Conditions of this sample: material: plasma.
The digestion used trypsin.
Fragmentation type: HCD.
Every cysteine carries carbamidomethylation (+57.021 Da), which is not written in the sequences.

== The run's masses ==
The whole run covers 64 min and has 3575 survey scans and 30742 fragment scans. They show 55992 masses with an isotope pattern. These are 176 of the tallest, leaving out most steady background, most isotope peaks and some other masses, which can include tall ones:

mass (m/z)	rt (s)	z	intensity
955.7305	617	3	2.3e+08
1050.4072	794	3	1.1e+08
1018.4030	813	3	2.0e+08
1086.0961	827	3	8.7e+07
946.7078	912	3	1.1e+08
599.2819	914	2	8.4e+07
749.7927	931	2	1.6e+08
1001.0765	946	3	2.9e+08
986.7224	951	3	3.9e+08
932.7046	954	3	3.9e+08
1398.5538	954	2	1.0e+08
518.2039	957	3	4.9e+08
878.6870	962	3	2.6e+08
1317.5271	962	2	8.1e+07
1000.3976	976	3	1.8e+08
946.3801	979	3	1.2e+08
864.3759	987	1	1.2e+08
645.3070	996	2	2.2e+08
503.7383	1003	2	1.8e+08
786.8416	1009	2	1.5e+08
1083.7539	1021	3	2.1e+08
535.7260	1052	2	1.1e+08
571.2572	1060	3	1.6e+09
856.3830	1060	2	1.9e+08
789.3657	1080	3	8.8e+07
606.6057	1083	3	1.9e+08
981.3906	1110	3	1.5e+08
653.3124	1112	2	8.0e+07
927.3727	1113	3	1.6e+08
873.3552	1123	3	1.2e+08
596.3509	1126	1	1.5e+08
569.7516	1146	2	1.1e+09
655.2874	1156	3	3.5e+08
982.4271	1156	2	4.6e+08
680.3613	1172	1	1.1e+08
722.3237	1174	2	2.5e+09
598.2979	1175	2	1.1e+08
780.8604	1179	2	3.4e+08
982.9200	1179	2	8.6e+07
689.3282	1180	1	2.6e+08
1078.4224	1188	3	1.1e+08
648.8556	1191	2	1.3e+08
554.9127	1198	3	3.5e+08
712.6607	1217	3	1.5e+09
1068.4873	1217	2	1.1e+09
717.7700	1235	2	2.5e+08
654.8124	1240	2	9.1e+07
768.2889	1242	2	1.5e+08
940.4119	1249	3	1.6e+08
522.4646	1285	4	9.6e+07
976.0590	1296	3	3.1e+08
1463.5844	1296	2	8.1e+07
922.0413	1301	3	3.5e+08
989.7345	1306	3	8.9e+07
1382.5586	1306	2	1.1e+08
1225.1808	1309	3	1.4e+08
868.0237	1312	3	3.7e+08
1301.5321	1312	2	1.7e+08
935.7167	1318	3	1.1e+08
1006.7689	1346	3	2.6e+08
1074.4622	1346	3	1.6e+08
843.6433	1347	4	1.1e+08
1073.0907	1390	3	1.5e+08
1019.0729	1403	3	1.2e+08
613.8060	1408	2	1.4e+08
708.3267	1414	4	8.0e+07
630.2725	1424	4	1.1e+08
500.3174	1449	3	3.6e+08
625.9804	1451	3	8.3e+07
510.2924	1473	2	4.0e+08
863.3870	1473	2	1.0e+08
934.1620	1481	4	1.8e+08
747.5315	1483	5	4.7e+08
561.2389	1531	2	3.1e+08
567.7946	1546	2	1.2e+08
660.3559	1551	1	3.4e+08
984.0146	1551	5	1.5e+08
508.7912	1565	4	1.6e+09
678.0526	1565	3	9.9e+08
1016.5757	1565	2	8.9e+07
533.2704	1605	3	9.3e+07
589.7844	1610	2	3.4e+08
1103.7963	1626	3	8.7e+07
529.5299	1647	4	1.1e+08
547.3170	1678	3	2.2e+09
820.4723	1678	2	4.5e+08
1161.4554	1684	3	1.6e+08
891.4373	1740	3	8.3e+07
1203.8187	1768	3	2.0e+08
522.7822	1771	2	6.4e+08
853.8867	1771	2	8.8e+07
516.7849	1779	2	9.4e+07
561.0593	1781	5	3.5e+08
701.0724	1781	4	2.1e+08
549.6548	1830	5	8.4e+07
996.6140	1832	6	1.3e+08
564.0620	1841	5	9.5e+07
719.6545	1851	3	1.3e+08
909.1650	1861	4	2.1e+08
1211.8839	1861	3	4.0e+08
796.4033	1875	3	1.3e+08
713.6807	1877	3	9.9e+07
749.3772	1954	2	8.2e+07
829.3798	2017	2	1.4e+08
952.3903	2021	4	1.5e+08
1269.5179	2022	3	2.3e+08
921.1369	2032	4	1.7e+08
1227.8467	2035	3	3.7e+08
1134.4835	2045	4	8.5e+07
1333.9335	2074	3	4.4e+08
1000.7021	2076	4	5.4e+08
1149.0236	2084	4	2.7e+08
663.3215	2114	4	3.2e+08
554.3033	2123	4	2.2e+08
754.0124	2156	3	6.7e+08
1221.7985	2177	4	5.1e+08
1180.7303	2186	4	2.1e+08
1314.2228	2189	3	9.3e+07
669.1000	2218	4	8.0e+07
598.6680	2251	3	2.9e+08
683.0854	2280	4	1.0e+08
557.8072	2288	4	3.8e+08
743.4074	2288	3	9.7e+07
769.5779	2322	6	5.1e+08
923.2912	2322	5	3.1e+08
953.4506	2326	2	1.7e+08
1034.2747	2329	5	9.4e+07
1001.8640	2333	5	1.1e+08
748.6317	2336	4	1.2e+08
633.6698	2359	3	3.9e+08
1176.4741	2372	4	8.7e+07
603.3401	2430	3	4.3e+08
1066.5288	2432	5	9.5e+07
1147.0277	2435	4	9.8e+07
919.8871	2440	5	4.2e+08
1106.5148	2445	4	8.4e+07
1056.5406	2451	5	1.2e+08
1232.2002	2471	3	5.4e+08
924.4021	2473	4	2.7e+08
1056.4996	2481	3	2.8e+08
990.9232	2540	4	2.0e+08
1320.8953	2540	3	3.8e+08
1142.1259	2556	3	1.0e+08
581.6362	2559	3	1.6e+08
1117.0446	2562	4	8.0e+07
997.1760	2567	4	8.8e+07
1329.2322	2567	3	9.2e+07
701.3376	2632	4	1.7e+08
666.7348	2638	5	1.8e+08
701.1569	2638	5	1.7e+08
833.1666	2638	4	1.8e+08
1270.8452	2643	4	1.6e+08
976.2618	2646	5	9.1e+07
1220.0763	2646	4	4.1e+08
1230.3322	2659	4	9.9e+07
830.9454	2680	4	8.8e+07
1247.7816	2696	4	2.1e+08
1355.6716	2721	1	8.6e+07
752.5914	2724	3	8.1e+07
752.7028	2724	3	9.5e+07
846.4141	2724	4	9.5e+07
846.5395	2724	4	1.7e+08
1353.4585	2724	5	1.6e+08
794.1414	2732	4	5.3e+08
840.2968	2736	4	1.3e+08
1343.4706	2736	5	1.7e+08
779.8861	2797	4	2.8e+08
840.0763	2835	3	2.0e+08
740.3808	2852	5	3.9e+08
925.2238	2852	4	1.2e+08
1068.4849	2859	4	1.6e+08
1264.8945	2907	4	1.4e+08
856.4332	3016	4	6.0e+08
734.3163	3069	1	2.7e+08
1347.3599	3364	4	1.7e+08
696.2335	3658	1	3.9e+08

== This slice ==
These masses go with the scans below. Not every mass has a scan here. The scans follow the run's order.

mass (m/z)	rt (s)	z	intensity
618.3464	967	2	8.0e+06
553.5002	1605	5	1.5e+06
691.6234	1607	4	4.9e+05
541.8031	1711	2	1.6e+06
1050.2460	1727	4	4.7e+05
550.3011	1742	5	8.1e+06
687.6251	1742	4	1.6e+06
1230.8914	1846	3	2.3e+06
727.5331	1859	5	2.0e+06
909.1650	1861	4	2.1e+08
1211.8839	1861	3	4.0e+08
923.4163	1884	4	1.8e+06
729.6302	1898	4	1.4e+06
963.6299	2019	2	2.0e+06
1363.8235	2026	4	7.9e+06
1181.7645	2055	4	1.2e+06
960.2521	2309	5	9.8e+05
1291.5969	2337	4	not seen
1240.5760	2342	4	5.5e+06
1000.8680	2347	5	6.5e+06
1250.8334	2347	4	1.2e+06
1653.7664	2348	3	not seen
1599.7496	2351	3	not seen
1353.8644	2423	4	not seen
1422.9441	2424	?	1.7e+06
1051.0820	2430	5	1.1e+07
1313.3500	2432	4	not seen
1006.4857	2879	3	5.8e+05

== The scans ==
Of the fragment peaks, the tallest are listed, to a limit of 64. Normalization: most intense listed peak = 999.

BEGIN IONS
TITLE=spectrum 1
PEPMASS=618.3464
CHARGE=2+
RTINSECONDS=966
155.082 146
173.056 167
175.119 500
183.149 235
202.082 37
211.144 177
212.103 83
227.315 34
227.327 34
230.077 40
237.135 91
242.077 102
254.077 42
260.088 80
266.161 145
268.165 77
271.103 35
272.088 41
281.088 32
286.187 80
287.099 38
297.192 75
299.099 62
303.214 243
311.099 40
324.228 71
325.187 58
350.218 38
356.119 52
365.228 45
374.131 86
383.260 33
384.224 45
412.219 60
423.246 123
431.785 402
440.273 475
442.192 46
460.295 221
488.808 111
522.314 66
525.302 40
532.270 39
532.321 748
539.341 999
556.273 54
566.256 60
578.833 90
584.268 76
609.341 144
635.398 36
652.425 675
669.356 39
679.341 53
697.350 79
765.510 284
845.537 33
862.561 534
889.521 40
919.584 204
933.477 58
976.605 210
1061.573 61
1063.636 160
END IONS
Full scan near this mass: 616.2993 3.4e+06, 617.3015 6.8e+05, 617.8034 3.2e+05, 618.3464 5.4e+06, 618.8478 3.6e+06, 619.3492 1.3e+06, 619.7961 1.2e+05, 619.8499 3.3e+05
Peak identities:
- 539.341: y4
- 532.321: y10²⁺
- 652.425: y5
- 862.561: y7
- 175.119: y1
- 440.273: y3
- 431.785: y7²⁺
- 765.510: y6
- 303.214: y2
- 183.149: internal-PL-CO
- 460.295: y8²⁺
- 976.605: y9
- 919.584: y8
- 211.144: internal-PL
- 173.056: b2
- 1063.636: y10
- 155.082: internal-GP
- 266.161: internal-HK
- 609.341: precursor-H2O²⁺
- 423.246: y3-NH3
- 488.808: y9²⁺
- 242.077: b3-H2O
- 237.135: internal-VH
- 374.131: b5
- 212.103: internal-GGP
- 286.187: y2-NH3
- 260.088: b3
- 697.350: b8
- 268.165: internal-GPL
- 584.268: b7
- 324.228: internal-PLI
- 522.314: y4-NH3
- 299.099: b4-H2O
- 1061.573: b11
- 566.256: b7-H2O
- 325.187: internal-GGPL
- 933.477: b10
- 556.273: a7
- 679.341: b8-H2O
- 356.119: b5-H2O
- 365.228: internal-VHK
- 669.356: a8
- 350.218: internal-IVH
- 202.082: internal-SGG
- 635.398: y5-NH3
- 383.260: y6²⁺
- 845.537: y7-NH3
Plausible peptides:
* GDSGGPLIVHKR - confident, 99%

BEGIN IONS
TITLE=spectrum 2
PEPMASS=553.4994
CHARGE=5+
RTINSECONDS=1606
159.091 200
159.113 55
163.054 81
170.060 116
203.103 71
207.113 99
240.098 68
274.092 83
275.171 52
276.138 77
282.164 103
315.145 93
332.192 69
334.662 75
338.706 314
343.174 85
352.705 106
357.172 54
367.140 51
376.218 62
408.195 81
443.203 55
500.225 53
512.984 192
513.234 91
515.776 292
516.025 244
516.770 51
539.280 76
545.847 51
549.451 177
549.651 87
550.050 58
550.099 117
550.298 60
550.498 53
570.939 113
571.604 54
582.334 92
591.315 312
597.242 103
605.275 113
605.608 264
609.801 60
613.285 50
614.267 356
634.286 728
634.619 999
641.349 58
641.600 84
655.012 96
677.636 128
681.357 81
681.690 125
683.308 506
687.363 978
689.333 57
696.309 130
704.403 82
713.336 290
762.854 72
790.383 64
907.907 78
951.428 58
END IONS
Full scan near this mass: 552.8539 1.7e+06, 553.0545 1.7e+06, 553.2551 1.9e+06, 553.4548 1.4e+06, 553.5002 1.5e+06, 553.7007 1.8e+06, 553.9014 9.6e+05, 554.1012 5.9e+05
Peak identities:
- 687.363: y19³⁺
- 591.315: b5
- 550.099: precursor-NH3⁵⁺
- 352.705: b6²⁺
- 655.012: y18³⁺
- 582.334: y6
- 704.403: b6
- 203.103: b2
- 332.192: y4
- 609.801: y12²⁺
- 550.298: precursor-NH3⁵⁺+i
- 550.498: precursor-NH3⁵⁺+2i
- 275.171: y3
- 516.770: y10²⁺
Plausible peptides:
* TTM[Oxidation]KIIPFNRLTIGEGQQHHLGGAK - fairly confident, 90%

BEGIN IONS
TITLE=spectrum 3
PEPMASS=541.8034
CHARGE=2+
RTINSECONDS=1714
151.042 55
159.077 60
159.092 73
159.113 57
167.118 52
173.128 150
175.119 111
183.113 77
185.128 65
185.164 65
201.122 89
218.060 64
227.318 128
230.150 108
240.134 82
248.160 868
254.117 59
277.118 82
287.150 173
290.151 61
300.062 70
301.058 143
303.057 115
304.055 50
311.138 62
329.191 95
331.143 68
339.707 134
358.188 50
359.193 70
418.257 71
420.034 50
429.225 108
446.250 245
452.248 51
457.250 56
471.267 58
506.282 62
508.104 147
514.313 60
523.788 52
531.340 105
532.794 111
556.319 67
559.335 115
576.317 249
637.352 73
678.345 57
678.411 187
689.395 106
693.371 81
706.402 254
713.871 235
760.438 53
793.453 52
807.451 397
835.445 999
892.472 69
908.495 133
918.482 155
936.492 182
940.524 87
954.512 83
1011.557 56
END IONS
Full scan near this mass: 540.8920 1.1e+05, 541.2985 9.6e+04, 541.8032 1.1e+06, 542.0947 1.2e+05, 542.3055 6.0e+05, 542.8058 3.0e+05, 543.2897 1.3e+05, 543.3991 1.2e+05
Peak identities:
- 835.445: b7
- 248.160: y2
- 807.451: a7
- 706.402: b6
- 446.250: b4
- 678.411: a6
- 936.492: b8
- 918.482: b8-H2O
- 908.495: a8
- 559.335: b5
- 532.794: precursor-H2O²⁺
- 230.150: y2-H2O
- 429.225: b4-NH3
- 531.340: a5
- 940.524: y7
- 277.118: internal-FE
- 637.352: y5
- 418.257: a4
- 359.193: y3-H2O
- 506.282: y8²⁺
- 290.151: b3
- 1011.557: y8
- 793.453: y6
Plausible peptides:
* AAFRLFETK - confident, 99%

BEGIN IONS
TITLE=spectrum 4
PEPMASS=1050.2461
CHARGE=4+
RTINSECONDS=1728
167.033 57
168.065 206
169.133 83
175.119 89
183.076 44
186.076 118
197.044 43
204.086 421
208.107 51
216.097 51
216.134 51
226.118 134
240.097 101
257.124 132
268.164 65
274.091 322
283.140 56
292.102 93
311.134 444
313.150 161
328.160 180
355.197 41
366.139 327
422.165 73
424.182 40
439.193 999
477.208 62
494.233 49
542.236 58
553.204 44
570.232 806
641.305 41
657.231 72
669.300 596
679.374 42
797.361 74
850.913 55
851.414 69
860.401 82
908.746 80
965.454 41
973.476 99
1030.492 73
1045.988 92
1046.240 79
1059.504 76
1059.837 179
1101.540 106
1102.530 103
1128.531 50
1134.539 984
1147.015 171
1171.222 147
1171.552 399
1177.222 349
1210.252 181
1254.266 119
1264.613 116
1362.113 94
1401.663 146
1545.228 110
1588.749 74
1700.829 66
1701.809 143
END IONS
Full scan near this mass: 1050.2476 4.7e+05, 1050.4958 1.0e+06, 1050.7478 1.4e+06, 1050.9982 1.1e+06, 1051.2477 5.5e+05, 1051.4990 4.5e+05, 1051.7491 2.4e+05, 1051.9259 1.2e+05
Peak identities:
- 439.193: b4
- 1134.539: y29³⁺
- 570.232: b5
- 669.300: b6
- 311.134: b3
- 1177.222: y30³⁺
- 1210.252: y31³⁺
- 328.160: internal-AQQ
- 1059.837: y27³⁺+i
- 1147.015: y18²⁺
- 313.150: internal-PQS
- 1401.663: y10
- 226.118: internal-QP
- 257.124: internal-QQ
- 1264.613: y9
- 1545.228: y26²⁺
- 1101.540: y8
- 973.476: y7
- 1362.113: y22²⁺
- 1045.988: precursor-NH3⁴⁺
- 175.119: y1
- 860.401: y6
- 1046.240: precursor-NH3⁴⁺+i
- 1059.504: y27³⁺
- 797.361: b7
- 1588.749: y27²⁺
- 422.165: b4-NH3
- 1030.492: y26³⁺
- 851.414: y13²⁺+i
- 1700.829: y13
- 268.164: internal-PVA
- 542.236: a5
- 283.140: a3
- 850.913: y13²⁺
- 216.097: internal-QS
- 216.134: internal-SK
- 183.076: b2
- 553.204: b5-NH3
- 355.197: internal-SPVA
- 641.305: a6
Plausible peptides:
* [Gln->pyro-Glu]-QAQQMVQPQSPVAVSQSKPGCYDNGKHYQINQQWER - fairly confident, 90%

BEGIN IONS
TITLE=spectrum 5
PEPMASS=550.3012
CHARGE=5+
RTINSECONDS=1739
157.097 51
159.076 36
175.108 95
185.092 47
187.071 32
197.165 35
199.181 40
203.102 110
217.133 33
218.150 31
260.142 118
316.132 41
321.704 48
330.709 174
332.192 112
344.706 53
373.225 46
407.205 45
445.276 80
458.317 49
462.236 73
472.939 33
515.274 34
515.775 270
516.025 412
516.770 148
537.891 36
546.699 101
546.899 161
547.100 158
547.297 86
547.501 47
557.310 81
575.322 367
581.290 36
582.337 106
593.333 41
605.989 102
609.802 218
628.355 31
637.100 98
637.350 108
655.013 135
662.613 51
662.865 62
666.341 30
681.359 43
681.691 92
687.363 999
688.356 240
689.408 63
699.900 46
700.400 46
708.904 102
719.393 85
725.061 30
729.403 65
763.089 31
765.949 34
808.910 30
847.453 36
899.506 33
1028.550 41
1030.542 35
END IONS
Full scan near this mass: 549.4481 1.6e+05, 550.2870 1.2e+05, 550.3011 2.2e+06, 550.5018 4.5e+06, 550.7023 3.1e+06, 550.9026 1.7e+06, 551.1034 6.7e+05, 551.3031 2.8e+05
Relative to scan 2, the neutral mass is about 15.99 Da lighter. Shared peaks include that scan's b2, y4, y6, y10²⁺, y12²⁺, y18³⁺ and y19³⁺. Moved by the same mass, divided by the ion's charge: scan 2's b5 to 575.322, b6²⁺ to 344.706.
Peak identities:
- 687.363: y19³⁺
- 575.322: b5
- 609.802: y12²⁺
- 546.899: precursor-NH3⁵⁺
- 547.100: precursor-NH3⁵⁺+i
- 516.770: y10²⁺
- 655.013: y18³⁺
- 260.142: internal-MK
- 332.192: y4
- 203.102: b2
- 582.337: y6
- 605.989: y17³⁺
- 708.904: b12²⁺
- 546.699: precursor-H2O⁵⁺
- 175.108: a2
- 547.297: precursor-NH3⁵⁺+2i
- 719.393: y7
- 557.310: b5-H2O
- 445.276: y5
- 462.236: b4
- 729.403: internal-PFNRLT
- 344.706: b6²⁺
- 185.092: b2-H2O
- 547.501: precursor-NH3⁵⁺+3i
- 700.400: b12-H2O²⁺+i
- 699.900: b12-H2O²⁺
- 373.225: internal-MKI
- 316.132: b3-H2O
- 1028.550: b9-H2O
- 581.290: y11²⁺
- 847.453: y8
- 159.076: internal-GE-CO
- 1030.542: y19²⁺
- 515.274: b9-NH3²⁺
- 472.939: b12³⁺
- 187.071: internal-GE
- 218.150: y2
- 628.355: internal-PFNRL
- 666.341: y13²⁺
- 725.061: y20³⁺
Plausible peptides:
* TTMKIIPFNRLTIGEGQQHHLGGAK - confident, 99%

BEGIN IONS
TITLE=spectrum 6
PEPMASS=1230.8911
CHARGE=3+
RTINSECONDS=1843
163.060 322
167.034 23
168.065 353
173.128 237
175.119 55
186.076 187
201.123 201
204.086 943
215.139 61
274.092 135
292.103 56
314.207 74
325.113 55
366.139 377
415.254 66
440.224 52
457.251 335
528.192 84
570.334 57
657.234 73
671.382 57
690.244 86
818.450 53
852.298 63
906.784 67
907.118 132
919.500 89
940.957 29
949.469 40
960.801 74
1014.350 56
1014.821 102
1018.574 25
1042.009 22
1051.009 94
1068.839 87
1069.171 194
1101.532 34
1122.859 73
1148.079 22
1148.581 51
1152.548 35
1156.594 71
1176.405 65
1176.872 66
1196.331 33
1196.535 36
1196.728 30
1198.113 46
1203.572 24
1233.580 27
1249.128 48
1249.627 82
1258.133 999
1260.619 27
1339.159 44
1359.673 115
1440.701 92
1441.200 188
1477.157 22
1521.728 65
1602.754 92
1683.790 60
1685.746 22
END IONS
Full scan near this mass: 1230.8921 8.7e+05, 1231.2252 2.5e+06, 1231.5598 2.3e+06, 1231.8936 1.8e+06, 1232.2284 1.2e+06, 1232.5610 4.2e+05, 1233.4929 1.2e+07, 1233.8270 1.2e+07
Peak identities: -
Plausible peptides: none found

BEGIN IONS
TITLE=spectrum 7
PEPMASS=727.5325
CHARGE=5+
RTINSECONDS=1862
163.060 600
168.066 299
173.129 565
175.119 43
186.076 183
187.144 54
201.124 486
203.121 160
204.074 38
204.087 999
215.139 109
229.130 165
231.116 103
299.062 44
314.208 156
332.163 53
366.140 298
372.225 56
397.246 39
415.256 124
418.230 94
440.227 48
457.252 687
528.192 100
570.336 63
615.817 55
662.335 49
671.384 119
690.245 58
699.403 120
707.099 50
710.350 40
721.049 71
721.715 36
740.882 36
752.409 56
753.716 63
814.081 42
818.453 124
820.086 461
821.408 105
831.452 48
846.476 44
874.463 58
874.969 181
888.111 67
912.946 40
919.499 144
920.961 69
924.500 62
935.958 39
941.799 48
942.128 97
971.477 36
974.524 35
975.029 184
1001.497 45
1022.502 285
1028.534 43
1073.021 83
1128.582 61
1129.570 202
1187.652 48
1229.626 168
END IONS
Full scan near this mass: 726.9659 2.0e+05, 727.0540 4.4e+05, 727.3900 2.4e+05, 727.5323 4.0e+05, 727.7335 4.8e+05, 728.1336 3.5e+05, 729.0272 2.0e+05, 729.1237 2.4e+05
Peak identities:
- 204.087: HexNAc
- 457.252: y4
- 173.129: a2
- 201.124: b2
- 820.086: Y1³⁺
- 168.066: HexNAc-2H2O
- 366.140: HexHexNAc
- 186.076: HexNAc-H2O
- 1229.626: Y1²⁺
- 229.130: y4²⁺
- 314.208: b3
- 919.499: y8
- 818.453: y7
- 415.256: b4
- 671.384: y6
- 215.139: internal-LT
- 528.192: Hex2HexNAc
- 942.128: Y3³⁺+i
- 920.961: y17²⁺
- 570.336: y5
- 187.144: internal-LT-CO
- 941.799: Y3³⁺
- 440.227: y4-NH3
- 175.119: y1
- 710.350: b14-H2O²⁺
- 397.246: b4-H2O
- 971.477: y18²⁺
Plausible peptides:
* TVLTPATNHMGN[Glycan:HexNAc2Hex6]VTFTIPANR - fairly confident, 90%

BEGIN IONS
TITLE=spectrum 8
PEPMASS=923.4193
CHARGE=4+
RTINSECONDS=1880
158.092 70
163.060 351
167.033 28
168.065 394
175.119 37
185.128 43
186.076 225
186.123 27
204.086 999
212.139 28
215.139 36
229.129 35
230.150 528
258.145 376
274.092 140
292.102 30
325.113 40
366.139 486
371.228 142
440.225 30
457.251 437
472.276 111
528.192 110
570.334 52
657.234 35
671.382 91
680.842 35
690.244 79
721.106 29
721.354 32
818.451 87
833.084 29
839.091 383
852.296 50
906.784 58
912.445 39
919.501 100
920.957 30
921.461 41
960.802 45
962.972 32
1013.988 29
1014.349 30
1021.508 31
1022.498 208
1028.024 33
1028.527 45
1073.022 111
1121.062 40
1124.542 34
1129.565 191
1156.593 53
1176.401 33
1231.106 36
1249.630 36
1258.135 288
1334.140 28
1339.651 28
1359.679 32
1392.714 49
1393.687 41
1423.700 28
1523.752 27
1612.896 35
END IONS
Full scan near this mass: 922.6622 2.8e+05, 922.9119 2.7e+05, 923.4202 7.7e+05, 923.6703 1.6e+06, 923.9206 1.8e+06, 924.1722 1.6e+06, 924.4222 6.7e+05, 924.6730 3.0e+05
Peak identities: -
Plausible peptides: unassigned

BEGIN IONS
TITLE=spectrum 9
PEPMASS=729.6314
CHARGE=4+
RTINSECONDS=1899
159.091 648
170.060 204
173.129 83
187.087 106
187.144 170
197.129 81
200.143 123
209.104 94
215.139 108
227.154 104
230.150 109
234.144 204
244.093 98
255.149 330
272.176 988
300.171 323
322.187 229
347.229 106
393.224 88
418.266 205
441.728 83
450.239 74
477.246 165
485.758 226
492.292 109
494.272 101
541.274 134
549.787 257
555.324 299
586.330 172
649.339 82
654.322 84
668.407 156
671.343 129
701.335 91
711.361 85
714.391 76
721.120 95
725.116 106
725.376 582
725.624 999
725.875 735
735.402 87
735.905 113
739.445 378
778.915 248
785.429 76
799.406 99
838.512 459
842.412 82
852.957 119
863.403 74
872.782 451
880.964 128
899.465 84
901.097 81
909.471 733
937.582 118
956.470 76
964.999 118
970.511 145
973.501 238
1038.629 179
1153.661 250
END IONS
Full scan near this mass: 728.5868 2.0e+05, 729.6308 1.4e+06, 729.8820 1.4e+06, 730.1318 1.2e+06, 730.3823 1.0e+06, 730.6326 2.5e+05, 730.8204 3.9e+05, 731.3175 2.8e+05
Peak identities:
- 725.624: precursor-NH3⁴⁺+i
- 272.176: a2
- 725.875: precursor-NH3⁴⁺+2i
- 909.471: y18²⁺
- 159.091: imm(W)
- 725.376: precursor-NH3⁴⁺
- 838.512: y8
- 872.782: y25³⁺
- 739.445: y7
- 300.171: b2
- 555.324: y5
- 549.787: b9²⁺
- 1153.661: y11
- 778.915: y15²⁺
- 973.501: y19²⁺
- 322.187: internal-ALH
- 485.758: b8²⁺
- 418.266: y4
- 234.144: y2
- 1038.629: y10
- 187.144: internal-IT-CO
- 477.246: b8-NH3²⁺
- 668.407: y6
- 970.511: b8
- 541.274: b9-NH3²⁺
- 671.343: b12-H2O²⁺
- 880.964: y17²⁺
- 937.582: y9
- 735.905: y14²⁺+i
- 230.150: internal-TK
- 215.139: internal-IT
- 347.229: y3
- 244.093: internal-QD
- 209.104: internal-HA
- 393.224: internal-ALHA
- 735.402: y14²⁺
- 899.465: b7
- 441.728: b7-NH3²⁺
- 649.339: y19³⁺
- 197.129: internal-IT-H2O
- 785.429: b6
- 450.239: b7²⁺
Plausible peptides:
* WITKQQNAQGGFSSTQDTVVALHALSK - confident, 99%

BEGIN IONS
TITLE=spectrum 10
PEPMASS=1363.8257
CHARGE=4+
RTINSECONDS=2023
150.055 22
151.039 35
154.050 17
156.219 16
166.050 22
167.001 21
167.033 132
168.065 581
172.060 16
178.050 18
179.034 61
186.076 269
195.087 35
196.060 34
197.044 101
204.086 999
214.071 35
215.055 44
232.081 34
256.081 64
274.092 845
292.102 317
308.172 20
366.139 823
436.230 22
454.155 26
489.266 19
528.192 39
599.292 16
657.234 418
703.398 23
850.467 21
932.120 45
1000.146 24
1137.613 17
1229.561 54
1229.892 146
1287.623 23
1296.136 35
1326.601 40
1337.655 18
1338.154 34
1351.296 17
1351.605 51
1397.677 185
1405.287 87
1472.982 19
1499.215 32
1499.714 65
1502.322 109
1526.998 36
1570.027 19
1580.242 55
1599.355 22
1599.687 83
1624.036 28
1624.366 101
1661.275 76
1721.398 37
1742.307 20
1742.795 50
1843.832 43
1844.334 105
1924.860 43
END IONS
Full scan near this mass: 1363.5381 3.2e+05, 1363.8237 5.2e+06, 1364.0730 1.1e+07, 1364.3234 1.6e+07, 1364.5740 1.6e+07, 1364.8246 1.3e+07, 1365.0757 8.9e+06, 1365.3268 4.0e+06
Peak identities: -
Plausible peptides: no peptide assigned

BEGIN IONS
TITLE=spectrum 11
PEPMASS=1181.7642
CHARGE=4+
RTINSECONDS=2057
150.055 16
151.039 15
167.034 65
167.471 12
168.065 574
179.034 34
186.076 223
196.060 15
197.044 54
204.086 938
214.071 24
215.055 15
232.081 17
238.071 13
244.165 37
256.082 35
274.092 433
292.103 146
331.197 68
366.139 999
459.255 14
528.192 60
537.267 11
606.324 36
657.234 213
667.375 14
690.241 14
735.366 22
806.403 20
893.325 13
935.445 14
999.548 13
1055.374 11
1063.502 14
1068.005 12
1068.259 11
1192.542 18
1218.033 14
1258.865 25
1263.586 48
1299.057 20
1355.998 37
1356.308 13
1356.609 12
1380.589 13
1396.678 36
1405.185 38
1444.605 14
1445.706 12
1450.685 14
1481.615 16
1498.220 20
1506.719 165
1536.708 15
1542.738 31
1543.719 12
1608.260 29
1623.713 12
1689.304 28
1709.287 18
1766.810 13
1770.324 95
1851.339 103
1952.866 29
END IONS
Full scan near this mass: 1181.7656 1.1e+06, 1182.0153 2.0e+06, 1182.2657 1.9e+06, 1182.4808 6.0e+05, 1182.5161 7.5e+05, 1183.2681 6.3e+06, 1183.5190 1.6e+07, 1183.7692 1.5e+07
Peak identities:
- 366.139: HexHexNAc
- 204.086: HexNAc
- 168.065: HexNAc-2H2O
- 274.092: NeuAc-H2O
- 186.076: HexNAc-H2O
- 657.234: HexHexNAcNeuAc
- 1506.719: Y1²⁺
- 292.103: NeuAc
- 1851.339: Y5²⁺
- 1770.324: Y4²⁺
- 331.197: y3
- 528.192: Hex2HexNAc
- 1263.586: y11
- 1405.185: Y0²⁺
- 244.165: y2
- 606.324: y5
- 1608.260: Y2²⁺
- 735.366: y6
- 806.403: y7
- 1192.542: y10
- 1536.708: y14
- 1063.502: y9
- 935.445: y8
- 667.375: b6
- 459.255: y4
- 1766.810: y16
- 537.267: b5-NH3
Plausible peptides:
* LPTQN[Glycan:HexNAc4Hex5NeuAc1]ITFQTESSVAEQEAEFQSPK with an M+1 precursor - fairly confident, 90%

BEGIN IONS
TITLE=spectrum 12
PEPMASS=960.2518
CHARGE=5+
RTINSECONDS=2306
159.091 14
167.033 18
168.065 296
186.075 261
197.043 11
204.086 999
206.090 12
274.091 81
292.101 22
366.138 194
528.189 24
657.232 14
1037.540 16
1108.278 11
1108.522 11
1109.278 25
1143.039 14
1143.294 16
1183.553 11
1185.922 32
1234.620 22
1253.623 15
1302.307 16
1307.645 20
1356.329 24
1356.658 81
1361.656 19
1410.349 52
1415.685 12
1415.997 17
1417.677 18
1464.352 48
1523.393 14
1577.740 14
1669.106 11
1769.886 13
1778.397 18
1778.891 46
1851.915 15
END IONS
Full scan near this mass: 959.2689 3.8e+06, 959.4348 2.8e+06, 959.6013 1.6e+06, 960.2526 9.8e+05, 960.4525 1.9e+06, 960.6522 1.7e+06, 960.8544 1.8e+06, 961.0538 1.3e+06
Peak identities: -
Plausible peptides: no confident match

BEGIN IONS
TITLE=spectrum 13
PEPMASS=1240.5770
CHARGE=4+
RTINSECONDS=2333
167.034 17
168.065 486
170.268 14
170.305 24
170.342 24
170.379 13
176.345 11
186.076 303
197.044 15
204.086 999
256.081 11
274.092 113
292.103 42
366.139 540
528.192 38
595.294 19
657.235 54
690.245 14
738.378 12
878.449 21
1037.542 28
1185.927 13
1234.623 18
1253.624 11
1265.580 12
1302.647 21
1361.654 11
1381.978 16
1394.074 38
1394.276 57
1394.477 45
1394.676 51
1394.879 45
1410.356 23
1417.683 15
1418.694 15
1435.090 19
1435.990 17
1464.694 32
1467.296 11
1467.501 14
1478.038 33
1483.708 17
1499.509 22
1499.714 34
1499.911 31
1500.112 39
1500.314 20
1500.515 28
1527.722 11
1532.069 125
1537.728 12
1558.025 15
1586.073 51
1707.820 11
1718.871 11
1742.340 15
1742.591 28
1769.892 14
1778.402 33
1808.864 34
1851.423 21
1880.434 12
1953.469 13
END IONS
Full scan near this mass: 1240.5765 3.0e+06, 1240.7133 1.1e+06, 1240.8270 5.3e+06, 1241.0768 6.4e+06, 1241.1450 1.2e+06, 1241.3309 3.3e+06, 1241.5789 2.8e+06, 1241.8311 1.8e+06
Peak identities: -
Plausible peptides: no reliable match

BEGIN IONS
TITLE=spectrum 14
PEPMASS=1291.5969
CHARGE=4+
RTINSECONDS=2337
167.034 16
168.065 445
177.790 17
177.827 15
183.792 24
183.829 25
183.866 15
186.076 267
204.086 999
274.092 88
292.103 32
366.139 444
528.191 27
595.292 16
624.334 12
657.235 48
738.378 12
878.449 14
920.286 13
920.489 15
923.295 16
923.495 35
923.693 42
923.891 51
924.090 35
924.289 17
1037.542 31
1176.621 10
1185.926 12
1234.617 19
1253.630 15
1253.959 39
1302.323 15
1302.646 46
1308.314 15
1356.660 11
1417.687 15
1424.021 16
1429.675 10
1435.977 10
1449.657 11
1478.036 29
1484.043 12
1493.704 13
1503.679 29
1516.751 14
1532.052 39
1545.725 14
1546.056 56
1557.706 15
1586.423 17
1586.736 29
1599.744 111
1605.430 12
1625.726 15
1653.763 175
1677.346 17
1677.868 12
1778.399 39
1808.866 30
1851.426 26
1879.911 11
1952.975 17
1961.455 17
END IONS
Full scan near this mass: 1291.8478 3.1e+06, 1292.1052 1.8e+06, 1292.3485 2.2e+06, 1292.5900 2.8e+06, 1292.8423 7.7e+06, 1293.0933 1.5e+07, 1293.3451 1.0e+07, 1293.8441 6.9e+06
Peak identities: -
Plausible peptides: no reliable match

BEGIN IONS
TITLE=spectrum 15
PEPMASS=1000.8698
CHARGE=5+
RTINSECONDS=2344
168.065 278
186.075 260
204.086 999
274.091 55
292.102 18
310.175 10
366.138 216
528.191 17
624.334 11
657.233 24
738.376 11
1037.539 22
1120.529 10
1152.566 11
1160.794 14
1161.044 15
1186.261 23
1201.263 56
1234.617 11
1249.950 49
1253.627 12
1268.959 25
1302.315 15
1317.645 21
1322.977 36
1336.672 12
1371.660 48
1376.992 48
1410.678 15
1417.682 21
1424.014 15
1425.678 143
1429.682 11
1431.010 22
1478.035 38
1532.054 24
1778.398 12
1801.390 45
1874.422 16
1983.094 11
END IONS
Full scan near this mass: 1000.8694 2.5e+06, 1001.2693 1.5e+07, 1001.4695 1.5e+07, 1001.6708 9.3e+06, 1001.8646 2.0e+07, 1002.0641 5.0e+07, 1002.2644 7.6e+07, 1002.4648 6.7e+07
Peak identities:
- 204.086: HexNAc
- 168.065: HexNAc-2H2O
- 186.075: HexNAc-H2O
- 366.138: HexHexNAc
- 1037.539: y8
- 1417.682: y11
- 528.191: Hex2HexNAc
- 1302.315: Y2+Fuc³⁺
- 1778.398: Y1²⁺
- 1253.627: Y2³⁺
- 1152.566: y9
- 1234.617: Y1+Fuc³⁺
- 624.334: y5
- 738.376: y6
- 310.175: y2
Plausible peptides:
* EEQFNSTFRVVSVLTVVHQDWLNGKEYK carrying about 1648 Da of N-glycan of unsettled composition - fairly confident, 90%

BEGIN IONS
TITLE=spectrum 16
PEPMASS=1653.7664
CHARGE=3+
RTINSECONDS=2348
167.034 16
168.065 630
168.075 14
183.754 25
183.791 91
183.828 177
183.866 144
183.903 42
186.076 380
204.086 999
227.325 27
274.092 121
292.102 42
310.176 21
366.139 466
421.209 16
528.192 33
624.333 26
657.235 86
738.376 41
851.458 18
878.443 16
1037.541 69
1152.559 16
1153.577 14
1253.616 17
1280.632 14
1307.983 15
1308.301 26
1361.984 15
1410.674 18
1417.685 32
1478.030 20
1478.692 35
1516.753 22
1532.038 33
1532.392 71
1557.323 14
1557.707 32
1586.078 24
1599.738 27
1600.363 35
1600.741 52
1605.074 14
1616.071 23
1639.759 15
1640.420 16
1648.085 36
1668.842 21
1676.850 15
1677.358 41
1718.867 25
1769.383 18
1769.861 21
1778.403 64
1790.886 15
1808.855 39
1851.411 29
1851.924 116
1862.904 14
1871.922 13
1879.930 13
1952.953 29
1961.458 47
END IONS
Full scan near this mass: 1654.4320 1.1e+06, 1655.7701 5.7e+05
Peak identities:
- 204.086: HexNAc
- 168.065: HexNAc-2H2O
- 366.139: HexHexNAc
- 186.076: HexNAc-H2O
- 1851.924: Y1+Fuc²⁺+i
- 1037.541: y8
- 1778.403: Y1²⁺
- 738.376: y6
- 1677.358: Y0²⁺+i
- 528.192: Hex2HexNAc
- 1417.685: y11
- 1851.411: Y1+Fuc²⁺
- 1952.953: Y2+Fuc²⁺
- 624.333: y5
- 1516.753: y12
- 310.176: y2
- 851.458: y7
- 1253.616: Y2³⁺
- 1152.559: y9
- 421.209: y3-H2O
- 1676.850: Y0²⁺
- 1280.632: y10
- 1879.930: Y2²⁺
Plausible peptides:
* EEQFNSTFRVVSVLTVVHQDWLNGKEYK with an N-glycan of about 1607 Da, composition not settled - fairly confident, 90%

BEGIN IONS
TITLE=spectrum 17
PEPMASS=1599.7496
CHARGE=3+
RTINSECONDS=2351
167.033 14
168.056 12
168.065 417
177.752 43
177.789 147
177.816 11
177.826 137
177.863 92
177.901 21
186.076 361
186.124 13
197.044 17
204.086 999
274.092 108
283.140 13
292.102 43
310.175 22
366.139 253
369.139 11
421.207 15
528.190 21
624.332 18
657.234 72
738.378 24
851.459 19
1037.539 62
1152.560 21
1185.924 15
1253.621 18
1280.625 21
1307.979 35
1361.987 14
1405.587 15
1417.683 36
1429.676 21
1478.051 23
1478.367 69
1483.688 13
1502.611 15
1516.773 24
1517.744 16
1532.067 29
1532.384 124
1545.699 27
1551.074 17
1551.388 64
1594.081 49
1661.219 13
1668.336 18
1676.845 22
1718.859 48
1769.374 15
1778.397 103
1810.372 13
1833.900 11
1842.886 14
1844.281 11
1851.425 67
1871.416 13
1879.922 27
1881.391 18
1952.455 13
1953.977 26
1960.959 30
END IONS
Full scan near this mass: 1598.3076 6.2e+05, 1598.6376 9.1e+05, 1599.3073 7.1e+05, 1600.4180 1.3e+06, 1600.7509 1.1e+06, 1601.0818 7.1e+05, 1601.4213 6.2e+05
Peak identities:
- 204.086: HexNAc
- 168.065: HexNAc-2H2O
- 186.076: HexNAc-H2O
- 366.139: HexHexNAc
- 1778.397: Y1²⁺
- 1851.425: Y1+Fuc²⁺
- 1037.539: y8
- 1417.683: y11
- 1960.959: Y3²⁺
- 1879.922: Y2²⁺
- 738.378: y6
- 310.175: y2
- 1676.845: Y0²⁺
- 1152.560: y9
- 528.190: Hex2HexNAc
- 1280.625: y10
- 851.459: y7
- 624.332: y5
- 1253.621: Y2³⁺
- 421.207: y3-H2O
- 1185.924: Y1³⁺
- 186.124: internal-GK
- 369.139: b3-H2O
Plausible peptides:
* EEQFNSTFRVVSVLTVVHQDWLNGKEYK carrying about 1445 Da of N-glycan of unsettled composition - fairly confident, 90%

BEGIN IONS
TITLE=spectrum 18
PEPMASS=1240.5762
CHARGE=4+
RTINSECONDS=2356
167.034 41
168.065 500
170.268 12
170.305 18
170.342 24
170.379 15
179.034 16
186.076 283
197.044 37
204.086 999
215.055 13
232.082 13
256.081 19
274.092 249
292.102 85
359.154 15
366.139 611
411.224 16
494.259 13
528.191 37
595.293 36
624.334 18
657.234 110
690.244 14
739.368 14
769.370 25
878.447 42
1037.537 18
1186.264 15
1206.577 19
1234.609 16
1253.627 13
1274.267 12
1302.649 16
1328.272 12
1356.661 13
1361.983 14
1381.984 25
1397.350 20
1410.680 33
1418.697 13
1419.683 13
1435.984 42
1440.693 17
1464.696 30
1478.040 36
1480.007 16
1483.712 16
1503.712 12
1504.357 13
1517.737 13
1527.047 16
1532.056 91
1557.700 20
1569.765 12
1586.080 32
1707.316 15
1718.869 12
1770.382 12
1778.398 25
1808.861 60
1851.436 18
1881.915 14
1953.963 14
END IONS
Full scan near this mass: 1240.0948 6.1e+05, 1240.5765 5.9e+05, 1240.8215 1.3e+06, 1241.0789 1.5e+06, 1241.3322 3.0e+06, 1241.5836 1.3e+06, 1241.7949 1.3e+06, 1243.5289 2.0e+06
Peak identities: -
Plausible peptides: unknown

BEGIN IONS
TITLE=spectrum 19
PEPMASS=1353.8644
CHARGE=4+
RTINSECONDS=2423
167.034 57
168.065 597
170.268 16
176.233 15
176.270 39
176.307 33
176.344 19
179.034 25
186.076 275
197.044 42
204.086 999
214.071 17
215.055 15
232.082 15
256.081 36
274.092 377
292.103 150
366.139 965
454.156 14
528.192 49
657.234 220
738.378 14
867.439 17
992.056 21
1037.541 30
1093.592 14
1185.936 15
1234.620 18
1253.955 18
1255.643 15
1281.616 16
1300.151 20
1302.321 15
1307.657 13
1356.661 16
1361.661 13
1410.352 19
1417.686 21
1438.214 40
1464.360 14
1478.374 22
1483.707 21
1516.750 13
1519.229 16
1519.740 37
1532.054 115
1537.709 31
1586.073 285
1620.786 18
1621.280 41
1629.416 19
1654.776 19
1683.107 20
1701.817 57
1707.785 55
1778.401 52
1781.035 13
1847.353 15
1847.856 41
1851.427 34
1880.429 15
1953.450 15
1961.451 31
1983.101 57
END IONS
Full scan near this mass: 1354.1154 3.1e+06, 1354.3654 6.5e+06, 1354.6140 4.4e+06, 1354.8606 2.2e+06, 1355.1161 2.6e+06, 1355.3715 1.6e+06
Peak identities: -
Plausible peptides: unknown

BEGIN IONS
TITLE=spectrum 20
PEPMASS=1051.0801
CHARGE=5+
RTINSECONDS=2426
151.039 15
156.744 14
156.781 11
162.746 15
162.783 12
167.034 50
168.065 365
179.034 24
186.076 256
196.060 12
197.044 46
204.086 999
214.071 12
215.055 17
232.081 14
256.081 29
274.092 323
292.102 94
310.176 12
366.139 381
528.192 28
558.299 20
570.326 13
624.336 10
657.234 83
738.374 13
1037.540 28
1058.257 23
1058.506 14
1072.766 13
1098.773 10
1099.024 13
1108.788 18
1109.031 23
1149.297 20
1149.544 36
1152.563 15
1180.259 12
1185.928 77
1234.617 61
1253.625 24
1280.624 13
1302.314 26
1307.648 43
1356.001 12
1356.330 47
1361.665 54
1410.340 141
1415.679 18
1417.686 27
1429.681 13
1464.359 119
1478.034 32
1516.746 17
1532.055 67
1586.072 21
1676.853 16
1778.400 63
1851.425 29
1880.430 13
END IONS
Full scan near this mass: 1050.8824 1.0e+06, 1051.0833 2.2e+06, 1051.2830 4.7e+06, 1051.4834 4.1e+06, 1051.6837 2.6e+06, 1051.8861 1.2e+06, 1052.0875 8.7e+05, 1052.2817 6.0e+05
Peak identities:
- 204.086: HexNAc
- 366.139: HexHexNAc
- 168.065: HexNAc-2H2O
- 274.092: NeuAc-H2O
- 186.076: HexNAc-H2O
- 292.102: NeuAc
- 657.234: HexHexNAcNeuAc
- 1185.928: Y1³⁺
- 1778.400: Y1²⁺
- 1234.617: Y1+Fuc³⁺
- 1361.665: Y4³⁺
- 1307.648: Y3³⁺
- 1851.425: Y1+Fuc²⁺
- 1037.540: y8
- 528.192: Hex2HexNAc
- 1417.686: y11
- 1302.314: Y2+Fuc³⁺
- 1253.625: Y2³⁺
- 1415.679: Y5³⁺
- 1516.746: y12
- 1676.853: Y0²⁺
- 1152.563: y9
- 1280.624: y10
- 738.374: y6
- 310.176: y2
- 624.336: y5
Plausible peptides:
* EEQFN[Glycan:HexNAc4Hex4Fuc1NeuAc1]STFRVVSVLTVVHQDWLNGKEYK with an M+1 precursor - fairly confident, 90%

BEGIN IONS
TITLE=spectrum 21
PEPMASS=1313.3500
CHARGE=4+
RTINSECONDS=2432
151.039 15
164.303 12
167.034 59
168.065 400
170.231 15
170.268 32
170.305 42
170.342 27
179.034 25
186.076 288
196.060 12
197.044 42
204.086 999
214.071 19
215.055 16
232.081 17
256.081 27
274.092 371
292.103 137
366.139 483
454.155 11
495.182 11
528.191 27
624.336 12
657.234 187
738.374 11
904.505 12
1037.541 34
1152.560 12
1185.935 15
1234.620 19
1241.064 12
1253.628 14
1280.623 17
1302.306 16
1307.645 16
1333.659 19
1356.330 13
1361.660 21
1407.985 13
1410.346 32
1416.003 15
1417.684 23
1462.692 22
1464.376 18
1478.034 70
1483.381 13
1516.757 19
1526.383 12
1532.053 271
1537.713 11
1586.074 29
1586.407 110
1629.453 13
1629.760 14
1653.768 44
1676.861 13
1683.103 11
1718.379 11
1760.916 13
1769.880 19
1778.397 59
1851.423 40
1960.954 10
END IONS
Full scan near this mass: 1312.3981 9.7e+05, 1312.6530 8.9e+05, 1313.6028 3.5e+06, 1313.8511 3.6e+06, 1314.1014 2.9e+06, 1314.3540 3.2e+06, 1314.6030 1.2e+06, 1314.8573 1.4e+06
Peak identities:
- 204.086: HexNAc
- 366.139: HexHexNAc
- 168.065: HexNAc-2H2O
- 274.092: NeuAc-H2O
- 186.076: HexNAc-H2O
- 657.234: HexHexNAcNeuAc
- 292.103: NeuAc
- 1778.397: Y1²⁺
- 1851.423: Y1+Fuc²⁺
- 1037.541: y8
- 528.191: Hex2HexNAc
- 1417.684: y11
- 1361.660: Y4³⁺
- 1516.757: y12
- 1234.620: Y1+Fuc³⁺
- 1280.623: y10
- 1302.306: Y2+Fuc³⁺
- 1307.645: Y3³⁺
- 1185.935: Y1³⁺
- 1253.628: Y2³⁺
- 1676.861: Y0²⁺
- 1152.560: y9
- 624.336: y5
- 738.374: y6
- 1960.954: Y3²⁺
Plausible peptides:
* EEQFN[Glycan:HexNAc4Hex4Fuc1NeuAc1]STFRVVSVLTVVHQDWLNGKEYK - fairly confident, 90%

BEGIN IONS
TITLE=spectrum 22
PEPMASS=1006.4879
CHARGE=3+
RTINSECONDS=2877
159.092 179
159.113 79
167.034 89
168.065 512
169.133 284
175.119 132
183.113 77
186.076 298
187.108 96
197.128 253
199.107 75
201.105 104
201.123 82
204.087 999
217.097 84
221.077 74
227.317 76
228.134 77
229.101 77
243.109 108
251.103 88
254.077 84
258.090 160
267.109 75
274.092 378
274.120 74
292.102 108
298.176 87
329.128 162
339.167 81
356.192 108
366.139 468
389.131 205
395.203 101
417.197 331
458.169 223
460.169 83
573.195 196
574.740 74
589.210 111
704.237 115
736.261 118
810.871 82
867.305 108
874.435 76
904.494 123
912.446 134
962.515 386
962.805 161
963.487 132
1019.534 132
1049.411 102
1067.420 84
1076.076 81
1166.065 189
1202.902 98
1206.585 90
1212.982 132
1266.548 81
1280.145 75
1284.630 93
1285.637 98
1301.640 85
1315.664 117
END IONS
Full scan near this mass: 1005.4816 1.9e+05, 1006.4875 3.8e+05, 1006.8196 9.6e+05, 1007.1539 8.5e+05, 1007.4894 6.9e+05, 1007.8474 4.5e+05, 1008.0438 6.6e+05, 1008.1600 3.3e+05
Peak identities:
- 417.197: y4
- 389.131: b3
- 962.805: y25³⁺
- 912.446: y8
- 1019.534: y18²⁺
- 704.237: b6
- 589.210: b5
- 867.305: b7
- 201.105: a2
- 1049.411: b9-H2O
- 1285.637: y11+i
- 1284.630: y11
- 1067.420: b9
- 460.169: b4
- 1076.076: y19²⁺
- 229.101: b2
- 221.077: y2
Plausible peptides:
* MPCAEDYLSVVLNQLCVLHEKTPVSD - fairly confident, 90%

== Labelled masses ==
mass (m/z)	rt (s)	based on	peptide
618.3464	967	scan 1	GDSGGPLIVHKR
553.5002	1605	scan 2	TTM[Oxidation]KIIPFNRLTIGEGQQHHLGGAK
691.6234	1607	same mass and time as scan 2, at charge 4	TTM[Oxidation]KIIPFNRLTIGEGQQHHLGGAK
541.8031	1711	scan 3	AAFRLFETK
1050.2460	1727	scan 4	[Gln->pyro-Glu]-QAQQMVQPQSPVAVSQSKPGCYDNGKHYQINQQWER
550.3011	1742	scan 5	TTMKIIPFNRLTIGEGQQHHLGGAK
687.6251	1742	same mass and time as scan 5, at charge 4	TTMKIIPFNRLTIGEGQQHHLGGAK
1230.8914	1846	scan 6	not assigned
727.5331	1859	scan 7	TVLTPATNHMGN[Glycan:HexNAc2Hex6]VTFTIPANR
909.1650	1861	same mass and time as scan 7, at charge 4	TVLTPATNHMGN[Glycan:HexNAc2Hex6]VTFTIPANR
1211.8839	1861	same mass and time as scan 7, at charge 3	TVLTPATNHMGN[Glycan:HexNAc2Hex6]VTFTIPANR
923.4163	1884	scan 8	not assigned
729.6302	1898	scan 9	WITKQQNAQGGFSSTQDTVVALHALSK
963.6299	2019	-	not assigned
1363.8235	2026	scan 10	not assigned
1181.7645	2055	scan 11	LPTQN[Glycan:HexNAc4Hex5NeuAc1]ITFQTESSVAEQEAEFQSPK with an M+1 precursor
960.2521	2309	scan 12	not assigned
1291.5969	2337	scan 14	not assigned
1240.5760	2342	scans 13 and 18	not assigned
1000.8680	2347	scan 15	EEQFNSTFRVVSVLTVVHQDWLNGKEYK plus an N-glycan near 1648 Da; its composition is open
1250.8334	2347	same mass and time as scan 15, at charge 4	EEQFNSTFRVVSVLTVVHQDWLNGKEYK plus an N-glycan near 1648 Da; its composition is open
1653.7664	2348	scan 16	EEQFNSTFRVVSVLTVVHQDWLNGKEYK with an N-glycan of about 1607 Da, composition not settled
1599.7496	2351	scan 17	EEQFNSTFRVVSVLTVVHQDWLNGKEYK carrying about 1445 Da of N-glycan of unsettled composition
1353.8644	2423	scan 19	not assigned
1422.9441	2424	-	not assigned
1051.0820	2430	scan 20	EEQFN[Glycan:HexNAc4Hex4Fuc1NeuAc1]STFRVVSVLTVVHQDWLNGKEYK with an M+1 precursor
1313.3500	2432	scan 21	EEQFN[Glycan:HexNAc4Hex4Fuc1NeuAc1]STFRVVSVLTVVHQDWLNGKEYK
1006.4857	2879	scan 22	MPCAEDYLSVVLNQLCVLHEKTPVSD